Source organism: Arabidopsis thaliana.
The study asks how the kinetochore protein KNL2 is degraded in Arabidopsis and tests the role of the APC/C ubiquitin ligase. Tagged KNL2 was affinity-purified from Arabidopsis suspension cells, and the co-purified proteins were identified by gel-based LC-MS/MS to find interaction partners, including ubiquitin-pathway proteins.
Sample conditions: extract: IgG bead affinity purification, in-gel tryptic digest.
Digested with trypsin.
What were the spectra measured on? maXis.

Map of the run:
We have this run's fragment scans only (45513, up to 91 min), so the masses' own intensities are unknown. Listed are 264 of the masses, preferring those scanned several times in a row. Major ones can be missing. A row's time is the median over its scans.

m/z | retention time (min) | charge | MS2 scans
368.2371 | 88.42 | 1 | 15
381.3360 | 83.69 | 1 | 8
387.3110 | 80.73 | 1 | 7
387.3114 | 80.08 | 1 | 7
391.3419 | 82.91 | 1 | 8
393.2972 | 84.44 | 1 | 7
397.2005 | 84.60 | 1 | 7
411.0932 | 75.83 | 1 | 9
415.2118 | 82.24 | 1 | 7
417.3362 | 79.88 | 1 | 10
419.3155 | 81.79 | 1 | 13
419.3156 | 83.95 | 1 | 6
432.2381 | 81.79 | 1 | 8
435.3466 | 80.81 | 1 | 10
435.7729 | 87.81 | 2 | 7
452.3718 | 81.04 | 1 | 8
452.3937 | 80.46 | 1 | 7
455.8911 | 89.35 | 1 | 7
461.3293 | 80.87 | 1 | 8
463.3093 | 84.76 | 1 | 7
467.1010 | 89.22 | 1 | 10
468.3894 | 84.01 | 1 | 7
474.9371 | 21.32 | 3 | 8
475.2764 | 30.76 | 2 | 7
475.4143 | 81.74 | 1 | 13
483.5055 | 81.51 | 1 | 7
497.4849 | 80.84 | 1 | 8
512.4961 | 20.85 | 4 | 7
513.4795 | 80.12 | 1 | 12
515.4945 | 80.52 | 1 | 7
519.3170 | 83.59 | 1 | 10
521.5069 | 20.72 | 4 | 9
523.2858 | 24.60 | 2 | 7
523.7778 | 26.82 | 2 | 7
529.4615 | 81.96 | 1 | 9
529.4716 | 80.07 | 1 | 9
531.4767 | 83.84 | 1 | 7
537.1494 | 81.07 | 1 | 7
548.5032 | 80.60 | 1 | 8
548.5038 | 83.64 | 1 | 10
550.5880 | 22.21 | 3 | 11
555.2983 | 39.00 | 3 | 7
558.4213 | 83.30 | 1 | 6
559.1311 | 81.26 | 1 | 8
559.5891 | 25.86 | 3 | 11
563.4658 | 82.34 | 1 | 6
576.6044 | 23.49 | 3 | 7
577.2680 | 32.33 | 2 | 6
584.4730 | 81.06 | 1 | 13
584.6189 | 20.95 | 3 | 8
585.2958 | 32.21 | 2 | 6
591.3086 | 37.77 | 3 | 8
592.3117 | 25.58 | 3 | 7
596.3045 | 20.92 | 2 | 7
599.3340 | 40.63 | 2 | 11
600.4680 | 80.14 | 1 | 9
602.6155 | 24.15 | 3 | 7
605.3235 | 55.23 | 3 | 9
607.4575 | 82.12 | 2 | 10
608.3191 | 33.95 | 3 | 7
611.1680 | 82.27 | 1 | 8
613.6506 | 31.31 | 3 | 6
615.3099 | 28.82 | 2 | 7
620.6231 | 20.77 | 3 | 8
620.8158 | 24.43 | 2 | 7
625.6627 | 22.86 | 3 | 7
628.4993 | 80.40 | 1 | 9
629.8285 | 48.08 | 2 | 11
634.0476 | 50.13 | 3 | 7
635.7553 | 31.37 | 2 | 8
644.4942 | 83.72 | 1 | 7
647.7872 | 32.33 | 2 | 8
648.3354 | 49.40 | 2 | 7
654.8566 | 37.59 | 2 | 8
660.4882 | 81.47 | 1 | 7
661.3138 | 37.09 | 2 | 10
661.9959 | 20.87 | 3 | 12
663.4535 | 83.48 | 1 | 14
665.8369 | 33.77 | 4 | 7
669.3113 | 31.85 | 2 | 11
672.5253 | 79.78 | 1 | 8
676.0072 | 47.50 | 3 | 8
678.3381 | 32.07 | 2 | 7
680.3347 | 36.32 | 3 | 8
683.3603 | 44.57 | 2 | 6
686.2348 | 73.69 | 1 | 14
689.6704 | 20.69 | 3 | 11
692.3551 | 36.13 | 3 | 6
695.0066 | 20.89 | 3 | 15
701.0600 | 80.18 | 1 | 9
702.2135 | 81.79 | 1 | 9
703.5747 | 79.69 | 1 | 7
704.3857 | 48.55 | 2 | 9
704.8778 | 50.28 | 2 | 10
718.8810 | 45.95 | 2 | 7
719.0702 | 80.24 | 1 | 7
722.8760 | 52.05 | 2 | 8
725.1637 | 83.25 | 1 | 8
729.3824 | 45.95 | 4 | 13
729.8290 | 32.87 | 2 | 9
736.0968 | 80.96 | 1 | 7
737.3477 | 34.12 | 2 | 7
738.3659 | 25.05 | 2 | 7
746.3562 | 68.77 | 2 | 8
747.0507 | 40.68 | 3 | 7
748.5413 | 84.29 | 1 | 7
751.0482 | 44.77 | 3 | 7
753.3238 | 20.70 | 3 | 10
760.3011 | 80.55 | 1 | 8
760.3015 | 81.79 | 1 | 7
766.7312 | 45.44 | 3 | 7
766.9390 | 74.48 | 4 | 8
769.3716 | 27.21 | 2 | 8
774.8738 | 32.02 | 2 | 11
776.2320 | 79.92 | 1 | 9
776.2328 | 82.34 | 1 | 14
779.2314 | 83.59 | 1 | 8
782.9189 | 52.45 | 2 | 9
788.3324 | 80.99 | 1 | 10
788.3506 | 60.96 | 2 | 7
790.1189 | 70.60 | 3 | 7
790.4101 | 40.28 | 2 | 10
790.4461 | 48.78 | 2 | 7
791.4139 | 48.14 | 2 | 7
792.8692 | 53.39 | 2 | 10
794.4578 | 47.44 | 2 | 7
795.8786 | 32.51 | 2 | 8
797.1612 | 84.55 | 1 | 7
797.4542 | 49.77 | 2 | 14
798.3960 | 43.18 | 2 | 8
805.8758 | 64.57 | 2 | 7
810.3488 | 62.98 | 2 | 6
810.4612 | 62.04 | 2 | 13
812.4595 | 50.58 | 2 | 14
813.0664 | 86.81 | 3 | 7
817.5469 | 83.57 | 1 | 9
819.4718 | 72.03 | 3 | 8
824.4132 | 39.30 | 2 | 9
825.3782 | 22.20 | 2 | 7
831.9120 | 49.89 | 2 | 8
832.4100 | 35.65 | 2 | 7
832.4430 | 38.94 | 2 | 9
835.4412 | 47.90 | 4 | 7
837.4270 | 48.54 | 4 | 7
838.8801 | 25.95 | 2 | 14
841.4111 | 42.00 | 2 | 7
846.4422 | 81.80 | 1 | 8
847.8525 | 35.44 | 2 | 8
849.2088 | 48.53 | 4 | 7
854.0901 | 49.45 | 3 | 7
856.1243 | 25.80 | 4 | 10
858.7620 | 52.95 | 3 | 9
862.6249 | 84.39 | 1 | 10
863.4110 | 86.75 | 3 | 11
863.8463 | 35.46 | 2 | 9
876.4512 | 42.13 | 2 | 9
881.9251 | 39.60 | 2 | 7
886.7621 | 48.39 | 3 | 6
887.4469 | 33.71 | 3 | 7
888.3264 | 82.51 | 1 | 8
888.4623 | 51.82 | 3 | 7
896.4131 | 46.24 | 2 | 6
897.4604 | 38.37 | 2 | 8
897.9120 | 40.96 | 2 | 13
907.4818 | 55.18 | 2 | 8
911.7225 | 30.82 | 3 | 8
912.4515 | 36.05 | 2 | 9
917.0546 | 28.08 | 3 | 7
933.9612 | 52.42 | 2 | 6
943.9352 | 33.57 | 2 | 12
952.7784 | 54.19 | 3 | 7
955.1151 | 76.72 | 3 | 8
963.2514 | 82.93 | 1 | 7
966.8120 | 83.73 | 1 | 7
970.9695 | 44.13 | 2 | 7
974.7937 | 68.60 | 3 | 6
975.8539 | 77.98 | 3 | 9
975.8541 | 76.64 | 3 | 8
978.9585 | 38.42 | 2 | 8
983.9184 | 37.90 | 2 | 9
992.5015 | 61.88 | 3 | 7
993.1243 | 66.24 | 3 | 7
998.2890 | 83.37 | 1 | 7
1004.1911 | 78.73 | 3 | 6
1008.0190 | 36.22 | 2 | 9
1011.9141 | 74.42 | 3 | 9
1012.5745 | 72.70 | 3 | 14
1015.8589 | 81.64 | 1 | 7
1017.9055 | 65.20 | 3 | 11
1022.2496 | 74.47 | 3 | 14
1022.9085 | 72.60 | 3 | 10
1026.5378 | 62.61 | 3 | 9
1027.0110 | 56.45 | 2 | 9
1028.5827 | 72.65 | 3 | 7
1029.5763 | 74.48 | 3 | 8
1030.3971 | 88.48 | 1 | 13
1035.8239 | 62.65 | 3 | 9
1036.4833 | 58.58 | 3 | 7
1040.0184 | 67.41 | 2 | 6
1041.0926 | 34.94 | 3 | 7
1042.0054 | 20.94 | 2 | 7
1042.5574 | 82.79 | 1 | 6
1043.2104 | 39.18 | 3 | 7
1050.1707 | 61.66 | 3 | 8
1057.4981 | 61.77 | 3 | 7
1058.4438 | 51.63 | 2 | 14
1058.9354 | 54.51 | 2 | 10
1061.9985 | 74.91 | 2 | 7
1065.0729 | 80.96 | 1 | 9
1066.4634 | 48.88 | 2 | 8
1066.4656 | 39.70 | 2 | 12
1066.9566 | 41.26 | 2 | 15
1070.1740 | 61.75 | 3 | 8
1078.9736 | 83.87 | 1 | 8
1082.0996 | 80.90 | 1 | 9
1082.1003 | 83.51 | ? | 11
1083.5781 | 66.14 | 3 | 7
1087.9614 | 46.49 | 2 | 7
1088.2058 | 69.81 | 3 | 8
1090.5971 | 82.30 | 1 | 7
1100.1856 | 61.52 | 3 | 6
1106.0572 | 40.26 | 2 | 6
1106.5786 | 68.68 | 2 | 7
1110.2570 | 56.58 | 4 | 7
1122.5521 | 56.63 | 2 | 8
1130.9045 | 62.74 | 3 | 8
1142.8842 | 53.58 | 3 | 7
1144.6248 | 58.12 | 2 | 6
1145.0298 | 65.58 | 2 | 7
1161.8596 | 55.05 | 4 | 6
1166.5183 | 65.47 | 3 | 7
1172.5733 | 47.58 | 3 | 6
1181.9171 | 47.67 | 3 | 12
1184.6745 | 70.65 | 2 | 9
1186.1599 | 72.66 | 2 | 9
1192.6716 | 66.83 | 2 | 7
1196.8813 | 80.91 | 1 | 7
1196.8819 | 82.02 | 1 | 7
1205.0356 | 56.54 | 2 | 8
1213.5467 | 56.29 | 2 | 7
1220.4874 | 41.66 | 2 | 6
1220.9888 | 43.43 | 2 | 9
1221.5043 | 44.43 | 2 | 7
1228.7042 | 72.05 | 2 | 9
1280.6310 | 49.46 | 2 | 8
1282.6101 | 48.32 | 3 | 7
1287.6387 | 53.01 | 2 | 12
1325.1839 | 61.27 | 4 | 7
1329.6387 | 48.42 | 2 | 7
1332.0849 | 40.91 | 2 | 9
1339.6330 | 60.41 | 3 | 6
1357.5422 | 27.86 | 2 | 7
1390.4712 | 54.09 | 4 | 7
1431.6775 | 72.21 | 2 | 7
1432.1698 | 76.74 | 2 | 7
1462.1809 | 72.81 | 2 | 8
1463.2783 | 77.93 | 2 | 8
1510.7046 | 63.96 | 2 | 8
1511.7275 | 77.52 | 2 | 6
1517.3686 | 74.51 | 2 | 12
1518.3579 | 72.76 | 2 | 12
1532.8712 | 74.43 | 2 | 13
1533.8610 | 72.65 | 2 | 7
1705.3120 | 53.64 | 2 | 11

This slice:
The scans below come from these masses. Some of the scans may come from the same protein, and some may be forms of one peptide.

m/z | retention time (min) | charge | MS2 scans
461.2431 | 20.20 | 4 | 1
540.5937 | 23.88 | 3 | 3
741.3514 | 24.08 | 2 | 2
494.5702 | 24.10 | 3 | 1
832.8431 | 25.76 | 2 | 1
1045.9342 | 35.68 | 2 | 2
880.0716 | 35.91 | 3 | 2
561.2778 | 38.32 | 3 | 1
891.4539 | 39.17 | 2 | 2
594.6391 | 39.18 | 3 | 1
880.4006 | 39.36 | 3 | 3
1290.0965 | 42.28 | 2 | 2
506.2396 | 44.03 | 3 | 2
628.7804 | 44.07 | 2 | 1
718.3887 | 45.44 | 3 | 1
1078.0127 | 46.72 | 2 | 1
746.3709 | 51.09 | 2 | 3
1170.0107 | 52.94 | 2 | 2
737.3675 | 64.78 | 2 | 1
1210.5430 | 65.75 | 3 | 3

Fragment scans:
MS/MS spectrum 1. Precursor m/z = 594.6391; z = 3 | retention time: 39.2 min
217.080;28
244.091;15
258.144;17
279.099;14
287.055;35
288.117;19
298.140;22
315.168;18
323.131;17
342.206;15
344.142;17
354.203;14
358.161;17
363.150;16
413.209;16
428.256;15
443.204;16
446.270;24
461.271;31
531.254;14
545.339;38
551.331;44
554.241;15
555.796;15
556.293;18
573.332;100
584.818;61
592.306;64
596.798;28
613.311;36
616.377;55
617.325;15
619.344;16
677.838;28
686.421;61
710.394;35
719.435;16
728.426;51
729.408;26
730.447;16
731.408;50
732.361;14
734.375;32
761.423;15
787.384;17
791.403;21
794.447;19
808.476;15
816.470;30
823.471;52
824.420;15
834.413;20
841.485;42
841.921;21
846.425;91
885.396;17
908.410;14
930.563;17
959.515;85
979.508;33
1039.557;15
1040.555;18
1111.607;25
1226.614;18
Likeliest peptide: VTNLEDASEHIGEVLR
Estimated confidence: confident
Protein: Nuclear/nucleolar GTPase 2 (NUG2, Q9C923)
Peak assignments:
- int. ASE, 288.117
- b3-NH3, 298.140
- b3, 315.168
- int. EVL, 342.206
- int. LED, 358.161
- b4, 428.256
- y10²⁺, 555.796
- y10²⁺ iso1, 556.293
- y5, 573.332
- y11²⁺, 613.311
- y12²⁺, 677.838
- y6, 686.421
- y13²⁺, 734.375
- y14²⁺, 791.403
- y7, 823.471
- y15²⁺, 841.921
- y9, 1039.557
- y9 iso1, 1040.555

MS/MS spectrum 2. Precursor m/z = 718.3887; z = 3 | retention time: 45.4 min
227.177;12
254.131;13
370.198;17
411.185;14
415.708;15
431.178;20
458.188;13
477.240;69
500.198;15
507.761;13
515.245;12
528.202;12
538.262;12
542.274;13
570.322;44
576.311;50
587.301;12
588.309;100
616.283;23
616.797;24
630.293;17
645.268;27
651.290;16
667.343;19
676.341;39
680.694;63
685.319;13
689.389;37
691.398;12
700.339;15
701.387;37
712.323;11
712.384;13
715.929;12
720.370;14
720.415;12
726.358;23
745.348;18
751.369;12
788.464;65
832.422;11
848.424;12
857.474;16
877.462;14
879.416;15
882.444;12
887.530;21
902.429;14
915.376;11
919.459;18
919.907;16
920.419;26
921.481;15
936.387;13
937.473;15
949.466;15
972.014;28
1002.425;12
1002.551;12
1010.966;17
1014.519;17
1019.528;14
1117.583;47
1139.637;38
Likeliest peptide: LPTEWIHHPWDAPLTVLK
Estimated confidence: possible
Protein: Cryptochrome-2 (CRY2, Q96524), if the peptide is right
Peak assignments:
- b8²⁺, 507.761
- y10²⁺, 570.322
- y17³⁺, 680.694
- precursor-H2O³⁺, 712.384
- b7, 877.462
- y15²⁺, 921.481
- y16²⁺, 972.014
- b8, 1014.519
- y10, 1139.637

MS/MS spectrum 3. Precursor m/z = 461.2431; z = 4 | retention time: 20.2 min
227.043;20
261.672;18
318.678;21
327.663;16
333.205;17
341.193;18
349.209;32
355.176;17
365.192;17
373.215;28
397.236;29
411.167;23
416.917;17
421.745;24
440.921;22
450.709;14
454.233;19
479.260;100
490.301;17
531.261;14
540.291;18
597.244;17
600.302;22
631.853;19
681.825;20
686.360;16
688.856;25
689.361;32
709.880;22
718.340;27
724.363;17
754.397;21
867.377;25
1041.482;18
Likeliest peptide: RTGINFDGTSVGFTITR
Estimated confidence: possible
Protein: Uncharacterized protein (Q0WRE3), if the peptide is right
Peak assignments:
- y7²⁺, 397.236
- y4, 490.301
- b6, 689.361
- b14-H2O²⁺, 718.340

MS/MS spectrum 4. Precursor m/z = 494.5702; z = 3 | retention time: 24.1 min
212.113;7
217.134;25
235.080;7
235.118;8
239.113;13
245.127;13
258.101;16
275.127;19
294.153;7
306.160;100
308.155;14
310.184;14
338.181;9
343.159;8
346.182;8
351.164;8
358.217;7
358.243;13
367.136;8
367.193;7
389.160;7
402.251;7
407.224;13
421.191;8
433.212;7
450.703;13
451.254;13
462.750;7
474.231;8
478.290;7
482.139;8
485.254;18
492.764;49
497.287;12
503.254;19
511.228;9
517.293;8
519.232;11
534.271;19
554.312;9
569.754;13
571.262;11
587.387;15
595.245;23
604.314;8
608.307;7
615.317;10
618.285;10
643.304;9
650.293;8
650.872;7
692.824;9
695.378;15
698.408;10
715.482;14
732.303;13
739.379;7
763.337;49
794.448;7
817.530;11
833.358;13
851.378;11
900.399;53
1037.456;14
Likeliest peptide: PFVTHHNDLDMR
Estimated confidence: confident
Protein: Lysine--tRNA ligase, cytoplasmic (At3g11710, Q9ZPI1)
Peak assignments:
- a2, 217.134
- b2, 245.127
- y2, 306.160
- int. VTH, 338.181
- int. NDL, 343.159
- int. HND, 367.136
- y3, 421.191
- y7²⁺, 450.703
- int. FVTH, 485.254
- y8²⁺, 519.232
- y4, 534.271
- y9²⁺, 569.754
- y11²⁺, 692.824
- y6, 763.337
- y7, 900.399
- y8, 1037.456

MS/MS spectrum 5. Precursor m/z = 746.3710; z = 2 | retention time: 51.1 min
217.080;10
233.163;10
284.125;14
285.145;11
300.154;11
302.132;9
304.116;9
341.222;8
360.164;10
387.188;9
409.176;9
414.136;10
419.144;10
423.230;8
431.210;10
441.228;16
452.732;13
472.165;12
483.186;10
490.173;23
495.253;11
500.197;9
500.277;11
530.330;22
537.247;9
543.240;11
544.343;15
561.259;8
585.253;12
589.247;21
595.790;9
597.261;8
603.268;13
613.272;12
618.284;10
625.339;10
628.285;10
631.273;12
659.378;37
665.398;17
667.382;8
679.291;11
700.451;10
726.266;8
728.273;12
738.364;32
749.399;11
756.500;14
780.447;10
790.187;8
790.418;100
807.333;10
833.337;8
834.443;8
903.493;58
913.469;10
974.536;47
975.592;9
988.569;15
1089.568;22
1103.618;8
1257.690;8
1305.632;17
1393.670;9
Likeliest peptide: VSDTDAIMELIER
Estimated confidence: confident
Protein: Kinesin-like protein KIN-13B (KIN13B, Q940Y8)
Peak assignments:
- b3-H2O, 284.125
- int. DAI, 300.154
- b3, 302.132
- int. SDT, 304.116
- int. SDTD, 419.144
- b5-H2O, 500.197
- y4, 530.330
- b6, 589.247
- y5, 659.378
- y6, 790.418
- y7, 903.493
- y8, 974.536
- y9, 1089.568
- y11, 1305.632

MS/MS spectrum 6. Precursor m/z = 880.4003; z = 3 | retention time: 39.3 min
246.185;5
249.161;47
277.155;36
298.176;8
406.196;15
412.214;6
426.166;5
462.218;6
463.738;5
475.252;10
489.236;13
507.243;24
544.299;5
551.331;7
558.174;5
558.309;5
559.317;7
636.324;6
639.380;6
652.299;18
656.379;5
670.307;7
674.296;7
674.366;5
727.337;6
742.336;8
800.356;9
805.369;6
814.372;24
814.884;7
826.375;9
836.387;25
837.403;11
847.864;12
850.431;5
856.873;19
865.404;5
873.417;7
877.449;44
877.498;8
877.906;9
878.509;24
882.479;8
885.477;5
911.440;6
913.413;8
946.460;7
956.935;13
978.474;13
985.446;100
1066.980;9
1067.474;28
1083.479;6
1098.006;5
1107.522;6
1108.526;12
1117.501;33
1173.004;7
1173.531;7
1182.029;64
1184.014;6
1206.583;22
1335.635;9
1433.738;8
Likeliest peptide: YIETYGSLNN[Deamidated]GDHVENAEESLAGR
Estimated confidence: likely
Not ruled out: YIETYGSLN[Deamidated]NGDHVENAEESLAGR (unlikely)
Localization is not certain.
Protein: Lysine--tRNA ligase, cytoplasmic (At3g11710, Q9ZPI1)
Peak assignments under the best match:
- a2, 249.161
- b2, 277.155
- b3, 406.196
- b4-H2O, 489.236
- b4, 507.243
- b5-H2O, 652.299
- b5, 670.307
- b6, 727.337
- y14²⁺, 742.336
- b7, 814.372
- y16-H2O²⁺, 847.864
- y16²⁺, 856.873
- y17²⁺, 913.413
- y9, 946.460
- y18²⁺, 956.935
- y19²⁺, 985.446
- y20²⁺, 1066.980
- y21²⁺, 1117.501
- y22-H2O²⁺, 1173.004
- y22-NH3²⁺, 1173.531
- y22²⁺, 1182.029

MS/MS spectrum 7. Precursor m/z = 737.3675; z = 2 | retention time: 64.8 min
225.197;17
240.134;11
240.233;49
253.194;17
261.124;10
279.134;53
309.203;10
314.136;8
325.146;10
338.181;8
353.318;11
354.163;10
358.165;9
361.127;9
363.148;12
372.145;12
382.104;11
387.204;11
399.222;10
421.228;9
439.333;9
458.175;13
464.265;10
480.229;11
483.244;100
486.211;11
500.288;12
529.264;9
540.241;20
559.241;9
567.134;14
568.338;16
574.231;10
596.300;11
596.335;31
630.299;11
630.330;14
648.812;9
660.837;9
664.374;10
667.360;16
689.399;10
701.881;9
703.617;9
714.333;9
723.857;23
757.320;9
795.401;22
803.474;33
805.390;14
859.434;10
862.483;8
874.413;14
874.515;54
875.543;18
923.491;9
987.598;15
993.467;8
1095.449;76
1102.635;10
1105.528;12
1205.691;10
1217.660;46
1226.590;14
Likeliest peptide: none found

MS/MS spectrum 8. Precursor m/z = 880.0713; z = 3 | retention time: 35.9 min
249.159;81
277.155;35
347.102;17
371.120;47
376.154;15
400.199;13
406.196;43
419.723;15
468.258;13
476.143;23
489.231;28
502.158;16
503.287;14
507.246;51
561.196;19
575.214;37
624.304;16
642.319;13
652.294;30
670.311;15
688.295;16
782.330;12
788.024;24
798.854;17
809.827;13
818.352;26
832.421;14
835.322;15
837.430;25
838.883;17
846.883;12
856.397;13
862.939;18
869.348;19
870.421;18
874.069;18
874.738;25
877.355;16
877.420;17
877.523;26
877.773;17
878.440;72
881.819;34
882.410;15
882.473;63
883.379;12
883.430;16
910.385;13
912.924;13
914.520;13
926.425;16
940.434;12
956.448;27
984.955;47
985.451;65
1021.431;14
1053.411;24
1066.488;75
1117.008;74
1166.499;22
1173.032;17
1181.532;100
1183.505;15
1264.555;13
Likeliest peptide: YIETYGSLNNGDHVENAEESLAGR
Estimated confidence: probable
Protein: Lysine--tRNA ligase, cytoplasmic (At3g11710, Q9ZPI1)
Peak assignments:
- a2, 249.159
- b2, 277.155
- b3, 406.196
- b4-H2O, 489.231
- y5, 503.287
- b4, 507.246
- b5-H2O, 652.294
- b5, 670.311
- y22³⁺, 788.024
- y8, 832.421
- b15²⁺, 846.883
- y16²⁺, 856.397
- precursor-H2O³⁺, 874.069
- y17²⁺, 912.924
- y18²⁺, 956.448
- y19²⁺, 984.955
- y19²⁺ iso1, 985.451
- y20²⁺, 1066.488
- y21²⁺, 1117.008
- y22-NH3²⁺, 1173.032
- y22²⁺, 1181.532

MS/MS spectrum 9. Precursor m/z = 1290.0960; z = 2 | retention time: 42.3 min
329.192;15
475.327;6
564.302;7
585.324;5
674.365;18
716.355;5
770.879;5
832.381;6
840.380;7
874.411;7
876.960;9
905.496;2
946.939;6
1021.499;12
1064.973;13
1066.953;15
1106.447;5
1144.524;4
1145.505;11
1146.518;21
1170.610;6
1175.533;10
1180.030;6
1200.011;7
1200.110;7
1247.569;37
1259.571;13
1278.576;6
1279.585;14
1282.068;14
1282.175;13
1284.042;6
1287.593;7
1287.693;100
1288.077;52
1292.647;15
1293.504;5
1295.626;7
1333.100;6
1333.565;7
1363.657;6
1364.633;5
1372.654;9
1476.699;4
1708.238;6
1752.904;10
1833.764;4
Likeliest peptide: ALSELAMDSSTTLNAAESSAGDGAGPR
Estimated confidence: probable
Protein: Lysine--tRNA ligase, cytoplasmic (At3g11710, Q9ZPI1)
Peak assignments:
- y3, 329.192
- b6, 585.324
- b7, 716.355
- y10, 874.411
- y13, 1145.505
- y14, 1259.571
- y15, 1372.654

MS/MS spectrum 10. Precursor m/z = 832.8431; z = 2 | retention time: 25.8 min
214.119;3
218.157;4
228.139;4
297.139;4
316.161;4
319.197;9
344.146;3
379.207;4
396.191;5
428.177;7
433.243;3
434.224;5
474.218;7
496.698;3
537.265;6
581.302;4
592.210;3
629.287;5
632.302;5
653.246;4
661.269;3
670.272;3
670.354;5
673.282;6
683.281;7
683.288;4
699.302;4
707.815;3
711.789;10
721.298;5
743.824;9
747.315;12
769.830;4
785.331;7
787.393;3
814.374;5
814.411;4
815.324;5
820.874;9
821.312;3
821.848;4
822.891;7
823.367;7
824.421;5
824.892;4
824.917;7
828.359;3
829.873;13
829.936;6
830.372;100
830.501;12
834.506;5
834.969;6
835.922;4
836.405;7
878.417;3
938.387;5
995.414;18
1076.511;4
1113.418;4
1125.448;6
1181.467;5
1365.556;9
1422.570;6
Likeliest peptide: NGAGPSGEGGEEEDGFR
Estimated confidence: probable
Protein: Nuclear/nucleolar GTPase 2 (NUG2, Q9C923)
Peak assignments:
- y3, 379.207
- b8-NH3, 653.246
- b8, 670.272
- y13²⁺, 683.281
- y14²⁺, 711.789
- y15²⁺, 747.315
- y8, 938.387
- y9, 995.414
- y11, 1181.467
- y13, 1365.556
- y14, 1422.570

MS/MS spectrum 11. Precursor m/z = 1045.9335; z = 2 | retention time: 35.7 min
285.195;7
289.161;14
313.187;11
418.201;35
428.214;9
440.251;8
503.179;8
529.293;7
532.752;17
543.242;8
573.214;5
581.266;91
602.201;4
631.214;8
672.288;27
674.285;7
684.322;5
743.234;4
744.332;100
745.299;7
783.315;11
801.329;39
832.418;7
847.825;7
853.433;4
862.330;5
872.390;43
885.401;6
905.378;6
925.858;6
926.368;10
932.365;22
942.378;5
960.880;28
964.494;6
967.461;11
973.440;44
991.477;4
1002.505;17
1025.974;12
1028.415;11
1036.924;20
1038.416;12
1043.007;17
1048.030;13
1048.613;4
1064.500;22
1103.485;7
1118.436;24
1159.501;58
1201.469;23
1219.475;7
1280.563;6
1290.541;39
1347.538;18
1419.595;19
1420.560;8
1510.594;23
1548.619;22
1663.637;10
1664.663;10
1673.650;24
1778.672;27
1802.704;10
Likeliest peptide: AVAADDEEMDATQYYENR
Estimated confidence: confident
Protein: Lysine--tRNA ligase, cytoplasmic (At3g11710, Q9ZPI1)
Peak assignments:
- y2, 289.161
- b4, 313.187
- y3, 418.201
- b5, 428.214
- b6, 543.242
- y4, 581.266
- b7, 672.288
- y5, 744.332
- b8-H2O, 783.315
- b8, 801.329
- y6, 872.390
- b9, 932.365
- y16²⁺, 960.880
- y7, 973.440
- precursor-H2O²⁺, 1036.924
- b11, 1118.436
- y9, 1159.501
- b12-H2O, 1201.469
- b12, 1219.475
- y10, 1290.541
- b13, 1347.538
- y11, 1419.595
- b14, 1510.594
- y12, 1548.619
- y13, 1663.637
- b15, 1673.650
- y14, 1778.672
- b16, 1802.704

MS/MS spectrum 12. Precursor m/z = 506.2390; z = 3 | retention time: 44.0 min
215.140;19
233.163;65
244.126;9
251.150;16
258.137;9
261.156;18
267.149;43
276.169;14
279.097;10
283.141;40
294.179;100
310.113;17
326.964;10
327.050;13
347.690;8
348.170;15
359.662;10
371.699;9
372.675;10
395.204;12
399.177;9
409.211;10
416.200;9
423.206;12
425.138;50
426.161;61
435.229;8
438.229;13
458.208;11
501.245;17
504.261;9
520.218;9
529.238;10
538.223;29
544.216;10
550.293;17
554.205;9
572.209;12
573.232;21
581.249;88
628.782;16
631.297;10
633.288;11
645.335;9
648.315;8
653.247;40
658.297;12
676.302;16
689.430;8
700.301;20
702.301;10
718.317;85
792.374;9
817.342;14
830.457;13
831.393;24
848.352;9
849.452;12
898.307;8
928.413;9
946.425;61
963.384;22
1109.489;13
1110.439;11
Likeliest peptide: LFFYDLHGDDFK
Estimated confidence: probable
Protein: Lysine--tRNA ligase, cytoplasmic (At3g11710, Q9ZPI1)
Peak assignments:
- a2, 233.163
- int. LH, 251.150
- b2, 261.156
- y2-H2O, 276.169
- int. YD, 279.097
- y2, 294.179
- int. HGD, 310.113
- y6²⁺, 359.662
- y3, 409.211
- y7²⁺, 416.200
- int. HGDD, 425.138
- int. FFY, 458.208
- int. YDLH, 529.238
- int. FFYD, 573.232
- y5, 581.249
- y10²⁺, 628.782
- y6-H2O, 700.301
- y6, 718.317
- y7, 831.393
- y8-H2O, 928.413
- y8, 946.425
- y9, 1109.489

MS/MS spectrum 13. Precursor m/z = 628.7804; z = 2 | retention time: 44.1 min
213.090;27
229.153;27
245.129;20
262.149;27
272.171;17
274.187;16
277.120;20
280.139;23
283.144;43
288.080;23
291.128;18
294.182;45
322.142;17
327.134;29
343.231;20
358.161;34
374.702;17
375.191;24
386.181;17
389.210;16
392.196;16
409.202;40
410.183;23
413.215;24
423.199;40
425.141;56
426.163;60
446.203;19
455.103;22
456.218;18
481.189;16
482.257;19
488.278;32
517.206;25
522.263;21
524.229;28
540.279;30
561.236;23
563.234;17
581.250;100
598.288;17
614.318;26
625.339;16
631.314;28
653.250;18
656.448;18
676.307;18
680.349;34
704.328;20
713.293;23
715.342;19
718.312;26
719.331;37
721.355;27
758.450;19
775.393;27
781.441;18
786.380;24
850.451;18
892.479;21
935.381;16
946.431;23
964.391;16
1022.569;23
Compared with scan 12, this peptide measures about 260.15 Da lighter. Shared peaks include that scan's y2, y3, y5, y6 and y8.
Likeliest peptide: FYDLHGDDFK
Estimated confidence: confident
Protein: Lysine--tRNA ligase, cytoplasmic (At3g11710, Q9ZPI1)
Peak assignments:
- a2, 283.144
- int. GDD, 288.080
- y5²⁺, 291.128
- y2, 294.182
- b6-H2O²⁺, 358.161
- y3, 409.202
- int. DLHG, 423.199
- int. HGDD, 425.141
- b3, 426.163
- y4, 524.229
- y5-H2O, 563.234
- y5, 581.250
- b5, 676.307
- y6, 718.312
- y8, 946.431

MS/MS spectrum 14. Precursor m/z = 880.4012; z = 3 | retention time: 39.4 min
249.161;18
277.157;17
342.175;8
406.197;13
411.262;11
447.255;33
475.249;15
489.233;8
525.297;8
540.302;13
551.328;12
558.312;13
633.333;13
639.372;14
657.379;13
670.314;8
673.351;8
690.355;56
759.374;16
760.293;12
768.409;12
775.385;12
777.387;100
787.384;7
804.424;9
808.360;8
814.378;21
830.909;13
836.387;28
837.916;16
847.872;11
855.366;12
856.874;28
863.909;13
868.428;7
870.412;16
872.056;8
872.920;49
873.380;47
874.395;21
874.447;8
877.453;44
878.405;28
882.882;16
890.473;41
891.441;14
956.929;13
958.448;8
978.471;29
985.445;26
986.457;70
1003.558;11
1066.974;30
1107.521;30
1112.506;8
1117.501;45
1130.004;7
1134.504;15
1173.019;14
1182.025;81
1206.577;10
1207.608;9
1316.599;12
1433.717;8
Compared with scan 8, the neutral mass is about 0.99 Da heavier. The peaks in common include scan 8's b2, b3 and b5. Moved by the same mass, divided by the ion's charge: scan 8's y16²⁺ to 856.874, y18²⁺ to 956.929, y19²⁺ to 985.445, y20²⁺ to 1066.974, y21²⁺ to 1117.501.
Likeliest peptide: YIETYGSLNN[Deamidated]GDHVENAEESLAGR
Estimated confidence: possible
Not ruled out: YIETYGSLN[Deamidated]NGDHVENAEESLAGR (unlikely); YIETYGSLNNGDHVEN[Deamidated]AEESLAGR (unlikely)
Localization is not certain.
Protein: Lysine--tRNA ligase, cytoplasmic (At3g11710, Q9ZPI1)
Peak assignments under the best match:
- a2, 249.161
- b2, 277.157
- b3, 406.197
- b4-H2O, 489.233
- b5, 670.314
- y16-H2O²⁺, 847.872
- y16²⁺, 856.874
- precursor-H2O³⁺, 874.395
- y18²⁺, 956.929
- y19²⁺, 985.445
- y20²⁺, 1066.974
- y21²⁺, 1117.501
- y22-H2O²⁺, 1173.019
- y22²⁺, 1182.025

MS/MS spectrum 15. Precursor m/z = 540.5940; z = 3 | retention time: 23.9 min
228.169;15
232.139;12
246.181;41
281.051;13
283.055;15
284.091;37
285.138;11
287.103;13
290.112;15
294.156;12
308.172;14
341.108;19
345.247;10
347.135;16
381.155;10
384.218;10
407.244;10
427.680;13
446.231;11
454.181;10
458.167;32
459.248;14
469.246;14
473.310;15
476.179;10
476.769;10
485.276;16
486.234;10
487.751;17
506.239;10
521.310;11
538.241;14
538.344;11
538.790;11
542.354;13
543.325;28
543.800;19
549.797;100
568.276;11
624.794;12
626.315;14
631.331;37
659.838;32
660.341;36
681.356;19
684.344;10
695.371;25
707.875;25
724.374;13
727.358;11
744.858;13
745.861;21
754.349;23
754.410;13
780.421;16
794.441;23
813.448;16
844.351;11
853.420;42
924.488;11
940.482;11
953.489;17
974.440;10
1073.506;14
Likeliest peptide: EGDGYERPNEGAVVK
Estimated confidence: confident
Protein: Peptidyl-prolyl cis-trans isomerase FKBP62 (FKBP62, Q38931)
Peak assignments:
- y2-H2O, 228.169
- y2, 246.181
- b3-H2O, 284.091
- b4-H2O, 341.108
- y3, 345.247
- y5, 473.310
- y9-NH3²⁺, 476.769
- y9²⁺, 485.276
- y10²⁺, 549.797
- y11²⁺, 631.331
- y12²⁺, 659.838
- y12²⁺ iso1, 660.341
- y14²⁺, 745.861
- y8, 813.448

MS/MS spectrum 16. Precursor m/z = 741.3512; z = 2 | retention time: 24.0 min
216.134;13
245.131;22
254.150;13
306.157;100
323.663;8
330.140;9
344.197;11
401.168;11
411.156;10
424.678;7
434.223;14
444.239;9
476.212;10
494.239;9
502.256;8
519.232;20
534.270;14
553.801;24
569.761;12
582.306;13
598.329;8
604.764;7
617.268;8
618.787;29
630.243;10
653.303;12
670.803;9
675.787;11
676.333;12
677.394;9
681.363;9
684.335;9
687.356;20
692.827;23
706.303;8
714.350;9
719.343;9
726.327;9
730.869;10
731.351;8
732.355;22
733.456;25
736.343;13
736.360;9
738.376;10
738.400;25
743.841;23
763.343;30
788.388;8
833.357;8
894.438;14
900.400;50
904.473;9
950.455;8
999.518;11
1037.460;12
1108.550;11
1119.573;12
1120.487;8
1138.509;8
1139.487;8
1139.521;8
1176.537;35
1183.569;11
The same neutral mass as scan 4, in a different charge state and at about the same time. Shared peaks include scan 4's y2, y4, y6, y7, y8, y8²⁺, y9²⁺ and y11²⁺.
Likeliest peptide: PFVTHHNDLDMR
Estimated confidence: confident
Protein: Lysine--tRNA ligase, cytoplasmic (At3g11710, Q9ZPI1)
Peak assignments:
- b2, 245.131
- y2, 306.157
- b3, 344.197
- y8²⁺, 519.232
- y4, 534.270
- y9²⁺, 569.761
- b5, 582.306
- y11²⁺, 692.827
- precursor-H2O²⁺, 732.355
- y6, 763.343
- y7, 900.400
- y8, 1037.460
- y9-H2O, 1120.487
- y9, 1138.509
- y9 iso1, 1139.521
- b10, 1176.537

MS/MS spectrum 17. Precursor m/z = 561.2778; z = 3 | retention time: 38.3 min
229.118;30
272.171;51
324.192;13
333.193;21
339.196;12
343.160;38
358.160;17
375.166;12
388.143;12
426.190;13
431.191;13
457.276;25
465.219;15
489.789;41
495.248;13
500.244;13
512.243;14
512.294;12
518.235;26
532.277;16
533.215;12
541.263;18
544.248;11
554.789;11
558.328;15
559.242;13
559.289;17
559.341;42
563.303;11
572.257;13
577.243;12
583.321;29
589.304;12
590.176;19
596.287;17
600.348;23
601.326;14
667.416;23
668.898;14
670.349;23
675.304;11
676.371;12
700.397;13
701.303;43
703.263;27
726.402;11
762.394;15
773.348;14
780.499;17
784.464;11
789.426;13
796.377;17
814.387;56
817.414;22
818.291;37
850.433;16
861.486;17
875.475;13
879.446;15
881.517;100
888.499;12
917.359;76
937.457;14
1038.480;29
Likeliest peptide: FERGGLDGFWGERR
Estimated confidence: possible
Protein: Reverse transcriptase RNase H-like domain-containing protein (AXX17_ATUG00860, A0A178U6X9), if the peptide is right
Peak assignments:
- y9-H2O²⁺, 559.289
- b8-H2O, 814.387
- y6, 850.433

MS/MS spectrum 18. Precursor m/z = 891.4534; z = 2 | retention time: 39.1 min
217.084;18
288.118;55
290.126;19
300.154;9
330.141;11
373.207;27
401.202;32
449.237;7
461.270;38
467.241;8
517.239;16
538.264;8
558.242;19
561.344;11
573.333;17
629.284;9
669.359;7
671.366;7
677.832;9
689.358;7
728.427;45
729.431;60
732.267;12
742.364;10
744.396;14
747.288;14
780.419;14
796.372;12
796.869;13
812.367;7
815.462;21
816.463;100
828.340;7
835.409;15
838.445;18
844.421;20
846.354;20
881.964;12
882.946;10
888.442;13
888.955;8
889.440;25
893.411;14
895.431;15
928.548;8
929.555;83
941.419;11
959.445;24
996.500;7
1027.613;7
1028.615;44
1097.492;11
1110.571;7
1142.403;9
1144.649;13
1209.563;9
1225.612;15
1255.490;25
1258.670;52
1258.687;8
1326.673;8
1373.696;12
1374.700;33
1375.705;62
Likeliest peptide: VTNLEDASEHIGEVLR
Estimated confidence: probable
Protein: Nuclear/nucleolar GTPase 2 (NUG2, Q9C923)
Peak assignments:
- y5, 573.333
- y12²⁺, 677.832
- b8-H2O, 812.367
- precursor-NH3²⁺, 882.946
- b9-H2O, 941.419
- b9, 959.445
- y10, 1110.571
- b11, 1209.563
- y11, 1225.612

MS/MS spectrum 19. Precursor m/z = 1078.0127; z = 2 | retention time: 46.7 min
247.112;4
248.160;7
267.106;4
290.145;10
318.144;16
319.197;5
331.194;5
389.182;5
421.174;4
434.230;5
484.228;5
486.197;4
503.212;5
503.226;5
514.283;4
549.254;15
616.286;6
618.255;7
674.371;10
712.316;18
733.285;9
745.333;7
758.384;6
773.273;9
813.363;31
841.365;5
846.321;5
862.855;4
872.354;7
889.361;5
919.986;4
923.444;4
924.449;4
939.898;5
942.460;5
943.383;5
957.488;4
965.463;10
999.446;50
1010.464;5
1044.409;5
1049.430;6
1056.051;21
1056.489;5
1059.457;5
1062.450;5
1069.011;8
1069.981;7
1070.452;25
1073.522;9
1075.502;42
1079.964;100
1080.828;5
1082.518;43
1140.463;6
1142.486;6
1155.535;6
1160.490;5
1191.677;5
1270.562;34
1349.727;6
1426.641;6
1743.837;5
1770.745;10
Likeliest peptide: GQETSLENTLPDSFFASPSK
Estimated confidence: probable
Protein: RNA-binding (RRM/RBD/RNP motifs) family protein (At3g21100, A0A1I9LQK5)
Peak assignments:
- y3, 331.194
- b5, 503.212
- b6, 616.286
- b7, 745.333
- b8-H2O, 841.365
- b9-NH3, 943.383
- b10-NH3, 1056.489
- precursor-H2O²⁺, 1069.011
- b10, 1073.522
- y10, 1082.518

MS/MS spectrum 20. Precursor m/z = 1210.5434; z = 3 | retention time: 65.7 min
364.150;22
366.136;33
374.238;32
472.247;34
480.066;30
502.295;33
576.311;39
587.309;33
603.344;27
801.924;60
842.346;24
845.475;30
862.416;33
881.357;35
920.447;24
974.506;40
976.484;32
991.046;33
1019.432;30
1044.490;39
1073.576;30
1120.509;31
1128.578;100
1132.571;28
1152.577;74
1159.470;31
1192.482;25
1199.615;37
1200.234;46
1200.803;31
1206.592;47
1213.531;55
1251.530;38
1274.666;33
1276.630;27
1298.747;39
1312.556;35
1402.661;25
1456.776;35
Likeliest peptide: QSGDDEAMALDETFC[Carbamidomethyl]NALEYGLAPTGGWGLGIDR
Estimated confidence: possible
Protein: Lysine--tRNA ligase, cytoplasmic (At3g11710, Q9ZPI1), if the peptide is right
Peak assignments:
- y11, 1128.578
- y12, 1199.615

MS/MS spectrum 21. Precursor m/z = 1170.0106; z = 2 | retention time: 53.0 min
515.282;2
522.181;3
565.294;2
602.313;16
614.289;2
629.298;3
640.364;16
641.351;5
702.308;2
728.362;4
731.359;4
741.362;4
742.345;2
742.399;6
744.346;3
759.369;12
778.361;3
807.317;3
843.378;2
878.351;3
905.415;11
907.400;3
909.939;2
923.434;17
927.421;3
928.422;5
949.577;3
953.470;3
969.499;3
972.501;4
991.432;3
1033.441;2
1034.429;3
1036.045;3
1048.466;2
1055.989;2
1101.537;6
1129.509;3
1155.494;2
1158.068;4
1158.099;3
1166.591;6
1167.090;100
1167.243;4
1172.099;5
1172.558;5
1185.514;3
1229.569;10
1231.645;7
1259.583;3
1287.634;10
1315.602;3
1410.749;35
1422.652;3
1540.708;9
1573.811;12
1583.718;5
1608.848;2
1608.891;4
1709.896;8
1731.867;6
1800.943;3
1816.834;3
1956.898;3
Likeliest peptide: DQYDPTSALYQYDYWGEPK
Estimated confidence: probable
Protein: Protein PLASTID TRANSCRIPTIONALLY ACTIVE 10 (PTAC10, F4JF21)
Peak assignments:
- b4, 522.181
- b7, 807.317
- b8, 878.351
- b9, 991.432
- y17²⁺, 1048.466
- y9, 1185.514

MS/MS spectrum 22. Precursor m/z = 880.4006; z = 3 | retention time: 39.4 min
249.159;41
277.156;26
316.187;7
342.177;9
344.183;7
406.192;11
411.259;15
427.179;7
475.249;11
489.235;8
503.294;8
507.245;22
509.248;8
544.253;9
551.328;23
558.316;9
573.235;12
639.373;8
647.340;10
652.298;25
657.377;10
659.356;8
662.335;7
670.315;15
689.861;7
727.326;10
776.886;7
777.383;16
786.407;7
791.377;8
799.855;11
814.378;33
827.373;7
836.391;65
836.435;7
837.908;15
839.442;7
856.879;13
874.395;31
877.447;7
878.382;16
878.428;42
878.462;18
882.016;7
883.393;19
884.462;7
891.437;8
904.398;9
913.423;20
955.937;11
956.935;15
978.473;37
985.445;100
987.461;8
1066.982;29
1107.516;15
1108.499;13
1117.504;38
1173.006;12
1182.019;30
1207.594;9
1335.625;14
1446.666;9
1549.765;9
Against scan 8, this peptide measures about 0.99 Da heavier. The peaks in common include scan 8's b2, b3, b4, b5 and y5. Shifted by that mass, divided by the ion's charge: that scan's y16²⁺ to 856.879, y17²⁺ to 913.423, y18²⁺ to 956.935, y19²⁺ to 985.445, y20²⁺ to 1066.982.
Likeliest peptide: YIETYGSLNN[Deamidated]GDHVENAEESLAGR
Estimated confidence: likely
Not ruled out: YIETYGSLNNGDHVEN[Deamidated]AEESLAGR (unlikely)
Localization is not certain.
Protein: Lysine--tRNA ligase, cytoplasmic (At3g11710, Q9ZPI1)
Peak assignments under the best match:
- a2, 249.159
- b2, 277.156
- int. IET, 344.183
- b3, 406.192
- b4-H2O, 489.235
- y5, 503.294
- b4, 507.245
- b5-H2O, 652.298
- b5, 670.315
- b6, 727.326
- y15²⁺, 799.855
- y16²⁺, 856.879
- precursor-H2O³⁺, 874.395
- b16²⁺, 904.398
- y17²⁺, 913.423
- y18²⁺, 956.935
- y19²⁺, 985.445
- y20²⁺, 1066.982
- y21-H2O²⁺, 1108.499
- y21²⁺, 1117.504
- y22-H2O²⁺, 1173.006
- y22²⁺, 1182.019

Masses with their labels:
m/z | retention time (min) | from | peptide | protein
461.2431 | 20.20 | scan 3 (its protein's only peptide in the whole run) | RTGINFDGTSVGFTITR (only a guess) | Uncharacterized protein (Q0WRE3), if the peptide is right (rests on one peptide)
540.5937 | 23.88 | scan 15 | EGDGYERPNEGAVVK | FKBP62
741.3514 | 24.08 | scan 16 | PFVTHHNDLDMR | At3g11710
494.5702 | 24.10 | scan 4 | PFVTHHNDLDMR | At3g11710
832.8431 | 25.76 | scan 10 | NGAGPSGEGGEEEDGFR | NUG2
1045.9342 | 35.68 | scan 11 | AVAADDEEMDATQYYENR | At3g11710
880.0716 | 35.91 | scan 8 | YIETYGSLNNGDHVENAEESLAGR | At3g11710
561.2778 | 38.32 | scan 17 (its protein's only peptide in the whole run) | FERGGLDGFWGERR (uncertain) | Reverse transcriptase RNase H-like domain-containing protein (A0A178U6X9), if the peptide is right (rests on one peptide)
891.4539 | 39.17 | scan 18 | VTNLEDASEHIGEVLR | NUG2
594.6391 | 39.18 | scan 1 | VTNLEDASEHIGEVLR | NUG2
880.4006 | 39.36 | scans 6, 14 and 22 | YIETYGSLNN[Deamidated]GDHVENAEESLAGR (site uncertain) | At3g11710
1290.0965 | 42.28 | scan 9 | ALSELAMDSSTTLNAAESSAGDGAGPR | At3g11710
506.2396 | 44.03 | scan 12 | LFFYDLHGDDFK | At3g11710
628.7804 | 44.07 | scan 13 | FYDLHGDDFK | At3g11710
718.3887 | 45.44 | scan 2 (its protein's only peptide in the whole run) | LPTEWIHHPWDAPLTVLK (uncertain) | CRY2, if the peptide is right (rests on one peptide)
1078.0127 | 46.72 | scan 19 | GQETSLENTLPDSFFASPSK | RNA-binding (RRM/RBD/RNP motifs) family protein (A0A1I9LQK5)
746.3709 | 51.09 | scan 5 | VSDTDAIMELIER | KIN13B
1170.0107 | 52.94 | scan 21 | DQYDPTSALYQYDYWGEPK | PTAC10
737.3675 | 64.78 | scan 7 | unknown | -
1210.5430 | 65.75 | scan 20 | QSGDDEAMALDETFC[Carbamidomethyl]NALEYGLAPTGGWGLGIDR (uncertain) | At3g11710, if the peptide is right

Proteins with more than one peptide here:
- Scans 1, 10 and 18: 2 peptides of Nuclear/nucleolar GTPase 2 (NUG2, Q9C923). These scans cover residues 173-189 and 383-398 of its 576 residues.
- Scans 4, 6, 8, 9, 11, 12, 13, 14, 16 and 22: 6 peptides of Lysine--tRNA ligase, cytoplasmic (At3g11710, Q9ZPI1). These scans cover residues 11-37, 77-94, 122-145, 156-167 and 318-329 of its 626 residues. Scan 20 may belong here too.